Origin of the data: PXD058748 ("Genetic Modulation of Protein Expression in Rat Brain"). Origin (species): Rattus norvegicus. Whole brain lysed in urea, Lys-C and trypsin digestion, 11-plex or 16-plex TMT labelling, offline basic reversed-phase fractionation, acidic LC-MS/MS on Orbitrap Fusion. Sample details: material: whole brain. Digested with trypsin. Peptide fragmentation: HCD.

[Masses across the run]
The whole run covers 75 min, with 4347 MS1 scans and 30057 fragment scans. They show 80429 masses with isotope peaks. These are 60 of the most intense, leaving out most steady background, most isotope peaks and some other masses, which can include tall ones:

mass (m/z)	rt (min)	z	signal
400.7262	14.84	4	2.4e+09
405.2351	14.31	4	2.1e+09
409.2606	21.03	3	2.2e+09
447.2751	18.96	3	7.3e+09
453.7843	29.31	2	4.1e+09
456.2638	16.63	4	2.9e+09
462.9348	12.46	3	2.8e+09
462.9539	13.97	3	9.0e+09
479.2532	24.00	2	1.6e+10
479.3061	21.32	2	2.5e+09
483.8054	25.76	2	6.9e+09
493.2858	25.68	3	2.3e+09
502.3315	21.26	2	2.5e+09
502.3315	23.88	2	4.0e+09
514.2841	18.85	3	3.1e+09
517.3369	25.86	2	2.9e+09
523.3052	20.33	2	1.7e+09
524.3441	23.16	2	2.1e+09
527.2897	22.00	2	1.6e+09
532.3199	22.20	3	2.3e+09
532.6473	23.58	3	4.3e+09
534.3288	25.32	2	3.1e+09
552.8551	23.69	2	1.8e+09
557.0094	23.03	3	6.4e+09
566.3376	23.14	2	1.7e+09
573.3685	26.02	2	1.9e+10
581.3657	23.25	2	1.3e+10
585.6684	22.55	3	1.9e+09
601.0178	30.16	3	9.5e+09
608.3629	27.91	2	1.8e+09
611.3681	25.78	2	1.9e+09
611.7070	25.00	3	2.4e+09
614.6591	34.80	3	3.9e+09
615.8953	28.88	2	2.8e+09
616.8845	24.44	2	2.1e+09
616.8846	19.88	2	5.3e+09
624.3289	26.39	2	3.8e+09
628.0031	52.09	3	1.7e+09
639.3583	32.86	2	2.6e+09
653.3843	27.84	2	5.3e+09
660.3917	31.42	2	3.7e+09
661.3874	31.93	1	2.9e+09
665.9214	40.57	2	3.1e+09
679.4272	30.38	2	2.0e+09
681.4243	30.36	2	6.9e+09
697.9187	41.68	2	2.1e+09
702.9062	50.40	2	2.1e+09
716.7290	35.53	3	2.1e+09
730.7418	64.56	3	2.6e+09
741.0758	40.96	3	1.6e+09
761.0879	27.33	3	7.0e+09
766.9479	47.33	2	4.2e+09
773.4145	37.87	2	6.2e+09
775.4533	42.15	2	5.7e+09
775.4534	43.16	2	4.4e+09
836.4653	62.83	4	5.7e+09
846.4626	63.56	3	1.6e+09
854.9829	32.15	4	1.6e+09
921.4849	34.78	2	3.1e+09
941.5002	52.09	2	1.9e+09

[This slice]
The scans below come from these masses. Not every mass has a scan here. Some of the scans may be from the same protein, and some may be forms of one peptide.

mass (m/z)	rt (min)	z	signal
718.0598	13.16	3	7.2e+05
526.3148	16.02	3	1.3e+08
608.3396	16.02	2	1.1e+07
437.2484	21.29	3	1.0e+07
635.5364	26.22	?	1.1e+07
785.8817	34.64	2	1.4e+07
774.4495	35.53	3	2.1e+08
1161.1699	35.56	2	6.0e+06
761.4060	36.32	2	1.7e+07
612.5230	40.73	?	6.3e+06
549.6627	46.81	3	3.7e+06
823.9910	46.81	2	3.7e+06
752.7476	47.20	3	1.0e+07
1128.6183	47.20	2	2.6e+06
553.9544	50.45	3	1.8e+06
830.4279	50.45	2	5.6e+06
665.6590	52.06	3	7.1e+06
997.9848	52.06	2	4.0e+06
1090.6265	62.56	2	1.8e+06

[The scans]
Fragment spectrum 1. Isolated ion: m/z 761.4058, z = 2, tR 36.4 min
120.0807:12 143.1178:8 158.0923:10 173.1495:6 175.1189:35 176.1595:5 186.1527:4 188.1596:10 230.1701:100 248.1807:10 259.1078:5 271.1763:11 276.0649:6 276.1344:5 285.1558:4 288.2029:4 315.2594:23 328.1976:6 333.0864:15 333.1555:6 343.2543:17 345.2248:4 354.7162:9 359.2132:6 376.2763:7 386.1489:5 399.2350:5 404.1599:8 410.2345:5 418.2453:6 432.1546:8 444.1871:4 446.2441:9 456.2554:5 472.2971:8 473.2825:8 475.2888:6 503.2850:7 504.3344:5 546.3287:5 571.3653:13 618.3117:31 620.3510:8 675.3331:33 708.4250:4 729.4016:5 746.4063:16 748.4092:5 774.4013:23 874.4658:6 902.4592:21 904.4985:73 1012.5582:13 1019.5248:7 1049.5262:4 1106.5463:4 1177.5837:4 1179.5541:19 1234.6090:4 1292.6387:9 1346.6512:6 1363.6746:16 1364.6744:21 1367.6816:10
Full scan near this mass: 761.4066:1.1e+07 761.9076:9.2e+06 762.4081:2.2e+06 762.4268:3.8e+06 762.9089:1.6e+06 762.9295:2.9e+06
Assigned peaks:
y1 +R 175.12
y2 +I 288.20
y3 +G 345.22
y5 +GA 473.28
y6 +F 620.35
y7 +Q 748.41
y9 +GV 904.50
y10 +D 1019.52
y11 +C[Carbamidomethyl] 1179.55
b1 +[TMT6plex]-I 343.25
b2 +C[Carbamidomethyl] 503.29
b3 +D 618.31
b4 +G 675.33
b5 +V 774.40
b6 +Q 902.46
b7 +F 1049.53
b8 +G 1106.55
b9 +A 1177.58
b10 +G 1234.61
y1-17 158.09
y2-17 271.18
y3-17 328.20
y4-17 399.24
y5-17 456.26
a1 315.26
a2 475.29
a5 746.41
a6 874.47
int. C[Carbamidomethyl]D 276.06
int. QF 276.13
int. GVQ 285.16
int. C[Carbamidomethyl]DG 333.09
int. QFG 333.16
int. C[Carbamidomethyl]DGV 432.15
Imm-F 120.08
tag ion 230.17
Putative IDs:
1. [TMT6plex]-IC[Carbamidomethyl]DGVQFGAGIR, 99%

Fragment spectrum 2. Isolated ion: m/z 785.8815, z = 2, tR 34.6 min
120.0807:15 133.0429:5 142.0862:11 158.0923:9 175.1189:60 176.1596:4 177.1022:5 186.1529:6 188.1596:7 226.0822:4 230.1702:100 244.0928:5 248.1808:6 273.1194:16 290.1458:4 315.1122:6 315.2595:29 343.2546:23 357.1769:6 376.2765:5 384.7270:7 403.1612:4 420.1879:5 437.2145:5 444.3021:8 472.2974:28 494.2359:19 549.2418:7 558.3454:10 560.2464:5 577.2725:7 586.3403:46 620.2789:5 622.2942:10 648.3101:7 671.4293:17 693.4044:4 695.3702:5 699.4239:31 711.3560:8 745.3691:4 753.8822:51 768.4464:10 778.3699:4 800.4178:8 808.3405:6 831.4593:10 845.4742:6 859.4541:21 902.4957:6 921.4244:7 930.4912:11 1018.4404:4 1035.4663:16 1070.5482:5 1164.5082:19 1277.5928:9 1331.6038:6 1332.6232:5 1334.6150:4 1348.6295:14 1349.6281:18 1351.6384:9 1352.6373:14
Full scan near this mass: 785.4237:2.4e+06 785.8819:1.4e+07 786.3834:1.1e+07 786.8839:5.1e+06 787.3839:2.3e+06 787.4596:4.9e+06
Assigned peaks:
y1 +R 175.12
y2 +D 290.15
y3 +F 437.21
y4 +G 494.24
b1 +[TMT6plex]-I 343.25
b2 +E 472.30
b3 +N 586.34
b4 +L 699.42
b5 +C[Carbamidomethyl] 859.45
b6 +A 930.49
y1-17 158.09
y2-17 273.12
y3-17 420.19
y5-64 577.27
y6-64 648.31
y7-64 808.34
y8-64 921.42
y9-64 1035.47
y10-64 1164.51
b8-64 1070.55
a1 315.26
a2 444.30
a3 558.35
a4 671.43
a5 831.46
a6 902.50
precursor-64^2 753.88
int. EN-18 226.08
int. EN 244.09
int. ENL 357.18
Imm-F 120.08
Imm-C(cam) 133.04
tag ion 230.17
Putative IDs:
1. [TMT6plex]-IENLC[Carbamidomethyl]AM[Oxidation]GFDR, 99%

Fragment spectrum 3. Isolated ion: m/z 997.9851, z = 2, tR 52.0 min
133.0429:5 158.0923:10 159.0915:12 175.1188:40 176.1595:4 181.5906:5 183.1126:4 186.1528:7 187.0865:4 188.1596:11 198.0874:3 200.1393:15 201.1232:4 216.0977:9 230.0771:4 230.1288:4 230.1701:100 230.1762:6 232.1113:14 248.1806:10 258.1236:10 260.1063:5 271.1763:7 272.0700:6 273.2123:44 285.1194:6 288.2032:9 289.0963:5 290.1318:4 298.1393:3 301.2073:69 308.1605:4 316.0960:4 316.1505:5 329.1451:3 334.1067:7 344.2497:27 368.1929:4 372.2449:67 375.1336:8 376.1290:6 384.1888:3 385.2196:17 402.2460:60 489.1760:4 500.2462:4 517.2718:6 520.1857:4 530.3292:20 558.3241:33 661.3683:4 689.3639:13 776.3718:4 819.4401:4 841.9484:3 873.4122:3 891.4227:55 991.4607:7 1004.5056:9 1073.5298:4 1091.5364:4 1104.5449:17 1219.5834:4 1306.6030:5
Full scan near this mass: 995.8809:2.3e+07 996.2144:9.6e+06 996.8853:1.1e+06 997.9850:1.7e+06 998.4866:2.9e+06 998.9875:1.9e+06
Assigned peaks:
y1 +R 175.12
y2 +I 288.20
y3 +N 402.25
y4 +D 517.27
y6 +C[Carbamidomethyl]V 776.37
y8 +SQ 991.46
y9 +I 1104.54
y11 +SD 1306.60
b1 +[TMT6plex]-A 301.21
b2 +A 372.24
b3 +W 558.32
b4 +M 689.36
b6 +SD 891.42
b7 +I 1004.51
b8 +S 1091.54
y1-17 158.09
y2-17 271.18
y3-17 385.22
y4-17 500.25
b6-18 873.41
b8-18 1073.53
a1 273.21
a2 344.25
a3 530.33
a4 661.37
int. IS-18 183.11
int. SQ-18 198.09
int. IS 201.12
int. SQ 216.10
int. DN 230.08
int. AW-28 230.13
int. C[Carbamidomethyl]V-28 232.11
int. AW 258.12
int. C[Carbamidomethyl]V 260.11
int. QC[Carbamidomethyl] 289.10
int. SDI-18 298.14
int. MSD-18 316.10
int. SDI 316.15
int. VDN 329.15
int. MSD 334.11
int. C[Carbamidomethyl]VD 375.13
int. SQC[Carbamidomethyl] 376.13
int. C[Carbamidomethyl]VDN 489.18
int. WMSD 520.19
Imm-C(cam) 133.04
Imm-W 159.09
tag ion 230.17
Putative IDs:
1. [TMT6plex]-AAWMSDISQC[Carbamidomethyl]VDNIR, 99%

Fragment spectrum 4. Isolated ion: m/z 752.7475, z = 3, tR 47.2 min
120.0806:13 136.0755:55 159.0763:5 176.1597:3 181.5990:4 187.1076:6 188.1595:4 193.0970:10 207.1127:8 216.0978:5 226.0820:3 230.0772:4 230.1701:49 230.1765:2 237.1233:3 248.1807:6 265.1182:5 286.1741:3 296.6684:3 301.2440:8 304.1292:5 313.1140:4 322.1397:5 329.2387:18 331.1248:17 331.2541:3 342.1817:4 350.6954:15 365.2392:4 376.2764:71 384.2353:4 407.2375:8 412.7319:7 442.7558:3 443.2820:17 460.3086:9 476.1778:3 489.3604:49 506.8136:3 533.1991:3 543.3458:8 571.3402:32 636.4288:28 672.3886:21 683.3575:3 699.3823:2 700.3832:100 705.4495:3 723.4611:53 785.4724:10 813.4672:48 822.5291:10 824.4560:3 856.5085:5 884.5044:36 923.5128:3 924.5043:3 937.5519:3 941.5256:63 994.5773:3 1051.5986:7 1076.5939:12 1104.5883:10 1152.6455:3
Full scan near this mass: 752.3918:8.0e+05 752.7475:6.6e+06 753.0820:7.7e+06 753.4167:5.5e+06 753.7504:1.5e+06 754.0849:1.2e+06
Assigned peaks:
y1 +K[TMT6plex] 376.28
y2 +I 489.36
y3 +F 636.43
y4 +S 723.46
y5 +V 822.53
y6 +D 937.55
y7 +G 994.58
y8 +G 1051.60
y9 +T 1152.65
b1 +[TMT6plex]-V 329.24
b2 +N 443.28
b3 +Q 571.34
b4 +E 700.38
b5 +L 813.47
b6 +A 884.50
b7 +G 941.53
b8 +Y 1104.59
y4-18 705.45
b4-17 683.36
b7-18 923.51
b7-17 924.50
a1 301.24
a3 543.35
a4 672.39
a5 785.47
a6 856.51
a8 1076.59
int. TG 159.08
int. VS 187.11
int. TGG 216.10
int. GGD 230.08
int. YT-28 237.12
int. YT 265.12
int. GYT-18 304.13
int. GYT 322.14
int. TGGD 331.12
Imm-F 120.08
Imm-Y 136.08
tag ion 230.17
Putative IDs:
1. [TMT6plex]-VNQELAGYTGGDVSFIK[TMT6plex], 99%

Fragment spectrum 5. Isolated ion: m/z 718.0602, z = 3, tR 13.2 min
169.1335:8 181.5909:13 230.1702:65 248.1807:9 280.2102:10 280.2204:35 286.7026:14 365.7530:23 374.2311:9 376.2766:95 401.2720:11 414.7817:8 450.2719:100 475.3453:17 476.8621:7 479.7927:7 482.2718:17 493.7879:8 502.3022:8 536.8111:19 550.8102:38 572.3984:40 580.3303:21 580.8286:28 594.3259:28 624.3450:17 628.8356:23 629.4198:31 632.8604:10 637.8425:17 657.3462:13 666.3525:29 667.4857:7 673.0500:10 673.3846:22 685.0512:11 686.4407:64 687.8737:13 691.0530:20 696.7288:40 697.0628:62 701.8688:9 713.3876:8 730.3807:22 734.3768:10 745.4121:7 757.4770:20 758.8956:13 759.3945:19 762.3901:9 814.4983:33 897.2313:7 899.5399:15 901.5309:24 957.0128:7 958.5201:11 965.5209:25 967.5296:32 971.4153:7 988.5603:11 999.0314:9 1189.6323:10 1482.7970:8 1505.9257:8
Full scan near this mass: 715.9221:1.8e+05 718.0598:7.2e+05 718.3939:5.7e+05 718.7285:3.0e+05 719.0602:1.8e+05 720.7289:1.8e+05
Assigned peaks:
y1 +K[TMT6plex] 376.28
y2 +V 475.35
y3 +P 572.40
y3^2 286.70
y4 +G 629.42
y5 +G 686.44
y6 +A 757.48
y7 +G 814.50
y8 +S 901.53
y9 +S 988.56
y11 +SN 1189.63
b4^2 482.27
b4-64 899.54
precursor-64^3 696.73
tag ion 230.17
precursor-64^3+i 697.06
Putative IDs:
1. [TMT6plex]-K[TMT6plex]M[Oxidation]NDSNSSGAGGPVK[TMT6plex], 99%

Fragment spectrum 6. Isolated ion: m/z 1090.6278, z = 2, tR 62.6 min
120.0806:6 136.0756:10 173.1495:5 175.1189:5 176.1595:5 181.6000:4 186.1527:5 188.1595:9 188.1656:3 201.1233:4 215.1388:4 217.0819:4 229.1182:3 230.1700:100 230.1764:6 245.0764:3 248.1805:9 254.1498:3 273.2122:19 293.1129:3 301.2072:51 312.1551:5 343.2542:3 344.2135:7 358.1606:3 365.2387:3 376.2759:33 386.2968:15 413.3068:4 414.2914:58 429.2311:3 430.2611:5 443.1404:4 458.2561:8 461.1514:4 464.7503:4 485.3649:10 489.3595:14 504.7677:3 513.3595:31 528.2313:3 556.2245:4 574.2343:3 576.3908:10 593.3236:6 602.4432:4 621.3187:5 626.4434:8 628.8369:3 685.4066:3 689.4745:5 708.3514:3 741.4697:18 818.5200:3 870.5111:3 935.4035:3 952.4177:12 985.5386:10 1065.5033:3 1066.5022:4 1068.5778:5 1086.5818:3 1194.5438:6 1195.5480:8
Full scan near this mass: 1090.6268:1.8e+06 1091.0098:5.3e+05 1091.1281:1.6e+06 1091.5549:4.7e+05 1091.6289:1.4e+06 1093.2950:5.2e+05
Assigned peaks:
y1 +K[TMT6plex] 376.28
y2 +L 489.36
y3 +S 576.39
y4 +L 689.47
y5 +E 818.52
b1 +[TMT6plex]-A 301.21
b2 +L 414.29
b3 +V 513.36
b4 +I 626.44
b5 +D 741.47
b6 +E 870.51
b7 +D 985.54
b8 +T 1086.58
b8-18 1068.58
a1 273.21
a2 386.30
a3 485.36
int. LS 201.12
int. TL 215.14
int. DT 217.08
int. ID 229.12
int. DE 245.08
int. YE 293.11
int. IDE 358.16
int. DEDT 461.15
Imm-Y 136.08
tag ion 230.17
Putative IDs:
1. [TMT6plex]-ALVIDEDTLYELSLK[TMT6plex], 99%

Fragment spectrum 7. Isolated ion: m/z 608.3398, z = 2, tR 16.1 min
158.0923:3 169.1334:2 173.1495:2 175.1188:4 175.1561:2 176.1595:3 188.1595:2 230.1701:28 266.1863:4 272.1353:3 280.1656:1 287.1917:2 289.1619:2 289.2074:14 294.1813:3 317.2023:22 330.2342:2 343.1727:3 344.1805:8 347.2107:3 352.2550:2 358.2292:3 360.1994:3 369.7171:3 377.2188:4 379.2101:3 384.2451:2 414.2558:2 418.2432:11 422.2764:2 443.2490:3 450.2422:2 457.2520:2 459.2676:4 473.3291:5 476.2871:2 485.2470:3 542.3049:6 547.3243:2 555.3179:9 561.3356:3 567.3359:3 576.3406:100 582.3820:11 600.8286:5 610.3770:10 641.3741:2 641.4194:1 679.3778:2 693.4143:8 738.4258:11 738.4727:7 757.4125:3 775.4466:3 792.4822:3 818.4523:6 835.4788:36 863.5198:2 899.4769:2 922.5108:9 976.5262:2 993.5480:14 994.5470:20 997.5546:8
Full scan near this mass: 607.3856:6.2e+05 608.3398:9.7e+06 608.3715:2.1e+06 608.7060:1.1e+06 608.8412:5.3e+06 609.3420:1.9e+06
Assigned peaks:
y1 +R 175.12
y3 +GG 289.16
y4 +A 360.20
y5 +V 459.27
y9 899.48
y9^2 450.24
b1 +[TMT6plex]-S 317.20
b2 +P 414.26
b4 +PV 610.38
b5 +M[Oxidation] 757.41
y1-17 158.09
y3-17 272.14
y4-17 343.17
y6-64 542.30
y7-64 641.37
y8-64 738.43
y9-64 835.48
y9-64^2 418.24
b5-64 693.41
b6-64 792.48
b7-64 863.52
a1 289.21
a4 582.38
precursor-64^2 576.34
tag ion 230.17
Putative IDs:
1. [TMT6plex]-SPPVM[Oxidation]VAGGR, 99%

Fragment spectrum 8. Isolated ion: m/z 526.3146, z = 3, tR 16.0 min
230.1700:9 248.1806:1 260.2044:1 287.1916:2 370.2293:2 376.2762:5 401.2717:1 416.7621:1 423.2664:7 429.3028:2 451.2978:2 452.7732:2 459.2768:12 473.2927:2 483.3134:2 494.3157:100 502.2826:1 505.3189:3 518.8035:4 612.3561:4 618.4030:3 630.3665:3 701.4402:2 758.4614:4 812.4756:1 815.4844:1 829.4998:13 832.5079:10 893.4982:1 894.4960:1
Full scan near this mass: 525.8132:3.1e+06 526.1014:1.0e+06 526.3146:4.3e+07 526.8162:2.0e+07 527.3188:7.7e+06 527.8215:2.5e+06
Assigned peaks:
y1 +K[TMT6plex] 376.28
b6 758.46
b7 +A 829.50
tag ion 230.17
Putative IDs:
1. [TMT6plex]-SISGALASDLGK[TMT6plex], 90%

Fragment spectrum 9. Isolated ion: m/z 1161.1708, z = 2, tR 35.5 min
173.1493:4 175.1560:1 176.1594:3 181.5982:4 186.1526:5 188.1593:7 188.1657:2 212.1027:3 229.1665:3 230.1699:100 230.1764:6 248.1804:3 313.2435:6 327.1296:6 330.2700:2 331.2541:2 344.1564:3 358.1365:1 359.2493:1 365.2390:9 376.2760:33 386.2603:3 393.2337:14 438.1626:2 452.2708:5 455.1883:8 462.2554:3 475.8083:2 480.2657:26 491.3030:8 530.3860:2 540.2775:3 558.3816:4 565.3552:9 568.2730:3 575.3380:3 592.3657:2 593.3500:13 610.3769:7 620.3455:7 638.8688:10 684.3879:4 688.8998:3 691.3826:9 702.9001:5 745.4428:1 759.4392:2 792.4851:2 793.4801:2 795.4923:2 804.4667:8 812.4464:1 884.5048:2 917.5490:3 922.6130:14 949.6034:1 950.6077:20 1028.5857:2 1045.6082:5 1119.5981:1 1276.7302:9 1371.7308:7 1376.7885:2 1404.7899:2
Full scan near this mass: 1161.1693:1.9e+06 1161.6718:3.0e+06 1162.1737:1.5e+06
Assigned peaks:
y1 +K[TMT6plex] 376.28
y2 +D 491.30
y3 +E 620.35
y4 +A 691.38
y5 +L 804.47
y6 +I 917.55
y7 +Q 1045.61
y10 +PND 1371.73
b1 +[TMT6plex]-Y 393.23
b2 +S 480.27
b3 +L 593.35
b4 +K[TMT6plex] 950.61
b7 +PND 1276.73
b7^2 638.87
b8 +Q 1404.79
b8^2 702.90
b9^2 +I 759.44
y1-17 359.25
y7-17 1028.59
b2-18 462.26
b3-18 575.34
a1 365.24
a2 452.27
a3 565.36
a4 922.61
a8 1376.79
int. PN 212.10
int. PND 327.13
int. NDQ 358.14
int. PNDQ 455.19
int. SLK[TMT6plex] 558.38
int. PNDQI 568.27
int. K[TMT6plex]PND 684.39
tag ion 230.17
Putative IDs:
1. [TMT6plex]-YSLK[TMT6plex]PNDQILAEDK[TMT6plex], 99%

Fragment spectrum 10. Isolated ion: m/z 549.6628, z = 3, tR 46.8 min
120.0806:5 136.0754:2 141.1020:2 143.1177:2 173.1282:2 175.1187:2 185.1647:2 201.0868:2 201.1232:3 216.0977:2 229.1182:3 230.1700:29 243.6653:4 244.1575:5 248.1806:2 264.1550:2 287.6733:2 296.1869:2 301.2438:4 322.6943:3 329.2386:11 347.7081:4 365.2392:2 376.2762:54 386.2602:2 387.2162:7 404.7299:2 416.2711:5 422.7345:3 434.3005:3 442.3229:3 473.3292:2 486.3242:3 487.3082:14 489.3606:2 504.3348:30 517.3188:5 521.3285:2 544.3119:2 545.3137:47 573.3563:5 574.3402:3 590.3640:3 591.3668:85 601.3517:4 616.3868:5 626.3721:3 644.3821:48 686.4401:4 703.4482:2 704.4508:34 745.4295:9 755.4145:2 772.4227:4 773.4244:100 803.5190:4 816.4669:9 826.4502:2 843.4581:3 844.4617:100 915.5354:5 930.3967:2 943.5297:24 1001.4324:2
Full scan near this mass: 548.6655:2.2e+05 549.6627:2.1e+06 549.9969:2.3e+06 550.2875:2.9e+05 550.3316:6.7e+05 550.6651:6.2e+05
Assigned peaks:
y1 +K[TMT6plex] 376.28
y2 +Q 504.33
y3 +S 591.37
y3^2 296.19
y4 +L 704.45
y5 +V 803.52
b1 +[TMT6plex]-V 329.24
b2 +S 416.27
b3 +E 545.31
b4 +V 644.38
b5 +E 773.42
b6 +A 844.46
b7 +V 943.53
y2-18 486.32
y2-17 487.31
y2-17^2 244.16
y3-18 573.36
y3-17 574.34
y3-17^2 287.67
y4-18 686.44
b4-18 626.37
b5-18 755.41
b6-18 826.45
a1 301.24
a3 517.32
a4 616.39
a5 745.43
a6 816.47
a7 915.54
int. LS-28 173.13
int. EA 201.09
int. LS 201.12
int. SQ 216.10
int. EV 229.12
tag ion 230.17
Putative IDs:
1. [TMT6plex]-VSEVEAVLSQK[TMT6plex], 99%

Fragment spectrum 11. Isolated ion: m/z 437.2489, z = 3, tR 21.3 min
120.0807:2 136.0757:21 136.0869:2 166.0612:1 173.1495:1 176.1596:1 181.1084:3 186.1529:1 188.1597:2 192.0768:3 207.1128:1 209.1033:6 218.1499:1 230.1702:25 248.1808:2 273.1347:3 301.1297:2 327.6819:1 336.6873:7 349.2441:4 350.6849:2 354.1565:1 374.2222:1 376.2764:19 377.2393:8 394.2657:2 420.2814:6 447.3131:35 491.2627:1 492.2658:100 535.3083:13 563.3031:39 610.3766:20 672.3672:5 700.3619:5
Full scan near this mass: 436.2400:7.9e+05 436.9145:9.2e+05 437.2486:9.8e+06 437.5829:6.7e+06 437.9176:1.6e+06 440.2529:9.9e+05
Assigned peaks:
y1 +K[TMT6plex] 376.28
y2 +A 447.31
y3 +Y 610.38
y4^2 +H 374.22
b1 +[TMT6plex]-F 377.24
b2 +D 492.27
b3 +A 563.30
b4 +H 700.36
b4^2 350.68
a1 349.24
a3 535.31
a4 672.37
int. AH-28 181.11
int. AH 209.10
int. HY-28 273.13
int. HY 301.13
Imm-F 120.08
Imm-Y 136.08
tag ion 230.17
Putative IDs:
1. [TMT6plex]-FDAHYAK[TMT6plex], 99%

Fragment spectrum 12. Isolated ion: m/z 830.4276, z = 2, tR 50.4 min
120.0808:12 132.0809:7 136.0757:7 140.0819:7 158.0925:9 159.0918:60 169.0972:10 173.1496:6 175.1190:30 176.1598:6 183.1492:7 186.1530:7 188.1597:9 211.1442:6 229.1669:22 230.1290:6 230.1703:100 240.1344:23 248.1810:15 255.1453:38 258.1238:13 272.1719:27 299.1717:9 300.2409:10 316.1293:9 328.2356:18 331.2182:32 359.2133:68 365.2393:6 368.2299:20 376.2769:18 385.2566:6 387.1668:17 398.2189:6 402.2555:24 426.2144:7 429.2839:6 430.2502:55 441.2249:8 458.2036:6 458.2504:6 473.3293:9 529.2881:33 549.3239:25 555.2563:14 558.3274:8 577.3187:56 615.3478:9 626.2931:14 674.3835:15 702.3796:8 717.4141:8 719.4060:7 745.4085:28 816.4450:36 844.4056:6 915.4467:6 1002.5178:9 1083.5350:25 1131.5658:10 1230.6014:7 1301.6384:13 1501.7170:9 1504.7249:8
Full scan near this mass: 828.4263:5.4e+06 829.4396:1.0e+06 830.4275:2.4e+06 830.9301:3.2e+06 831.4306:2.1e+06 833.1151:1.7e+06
Assigned peaks:
y1 +R 175.12
y2 +P 272.17
y3 +W 458.25
y4 +A 529.29
y6 +WE 844.41
y7 +A 915.45
y9 +PA 1083.54
y10 +F 1230.60
y11 +A 1301.64
b1 +[TMT6plex]-E 359.21
b2 +A 430.25
b3 +F 577.32
b5 +PA 745.41
b6 +A 816.45
b7 +W 1002.52
b8 +E 1131.57
y1-17 158.09
y2-17 255.15
y3-17 441.22
a1 331.22
a2 402.26
a3 549.32
a5 717.41
int. PA 169.10
int. AW-28 230.13
int. PAA 240.13
int. AW 258.12
int. WE 316.13
int. AWE 387.17
int. PAAW 426.21
int. AAWE 458.20
int. PAAWE 555.26
int. PAAWEA 626.29
Imm-F 120.08
Imm-W 159.09
tag ion 230.17
Putative IDs:
1. [TMT6plex]-EAFPAAWEAWPR, 99%

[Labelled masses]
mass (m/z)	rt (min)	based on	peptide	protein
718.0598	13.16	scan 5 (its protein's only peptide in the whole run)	[TMT6plex]-K[TMT6plex]M[Oxidation]NDSNSSGAGGPVK[TMT6plex]	Rab8b (rests on one peptide)
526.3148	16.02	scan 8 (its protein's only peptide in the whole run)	[TMT6plex]-SISGALASDLGK[TMT6plex]	Aldh3a1 (rests on one peptide)
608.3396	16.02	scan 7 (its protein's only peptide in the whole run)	[TMT6plex]-SPPVM[Oxidation]VAGGR	Flot1 (rests on one peptide)
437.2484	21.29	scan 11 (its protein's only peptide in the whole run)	[TMT6plex]-FDAHYAK[TMT6plex]	Sult1a1 (rests on one peptide)
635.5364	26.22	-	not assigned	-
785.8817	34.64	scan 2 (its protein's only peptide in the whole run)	[TMT6plex]-IENLC[Carbamidomethyl]AM[Oxidation]GFDR	Ube2k (rests on one peptide)
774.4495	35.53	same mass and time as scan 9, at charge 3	[TMT6plex]-YSLK[TMT6plex]PNDQILAEDK[TMT6plex]	Adk
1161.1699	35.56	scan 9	[TMT6plex]-YSLK[TMT6plex]PNDQILAEDK[TMT6plex]	Adk
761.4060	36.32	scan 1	[TMT6plex]-IC[Carbamidomethyl]DGVQFGAGIR	Samm50
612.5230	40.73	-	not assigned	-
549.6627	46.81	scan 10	[TMT6plex]-VSEVEAVLSQK[TMT6plex]	Cit
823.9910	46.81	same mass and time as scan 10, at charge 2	[TMT6plex]-VSEVEAVLSQK[TMT6plex]	Cit
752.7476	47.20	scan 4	[TMT6plex]-VNQELAGYTGGDVSFIK[TMT6plex]	Samm50
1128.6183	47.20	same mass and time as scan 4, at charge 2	[TMT6plex]-VNQELAGYTGGDVSFIK[TMT6plex]	Samm50
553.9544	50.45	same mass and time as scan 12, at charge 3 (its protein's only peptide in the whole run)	[TMT6plex]-EAFPAAWEAWPR	Sh2d5 (rests on one peptide)
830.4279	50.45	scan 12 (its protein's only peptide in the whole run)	[TMT6plex]-EAFPAAWEAWPR	Sh2d5 (rests on one peptide)
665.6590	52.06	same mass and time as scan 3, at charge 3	[TMT6plex]-AAWMSDISQC[Carbamidomethyl]VDNIR	Rasgrf2
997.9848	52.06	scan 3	[TMT6plex]-AAWMSDISQC[Carbamidomethyl]VDNIR	Rasgrf2
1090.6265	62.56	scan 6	[TMT6plex]-ALVIDEDTLYELSLK[TMT6plex]	Rasgrf2

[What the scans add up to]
- Scans 1 and 4: 2 peptides of Sorting and assembly machinery component 50 homolog (Samm50, Q6AXV4). These scans cover residues 281-297 and 456-467 of its 469 residues.
- Scans 3 and 6: 2 peptides of Ras-specific guanine nucleotide-releasing factor 2 (Rasgrf2, Q99JE4). These scans cover residues 577-591 and 1169-1183 of its 1190 residues.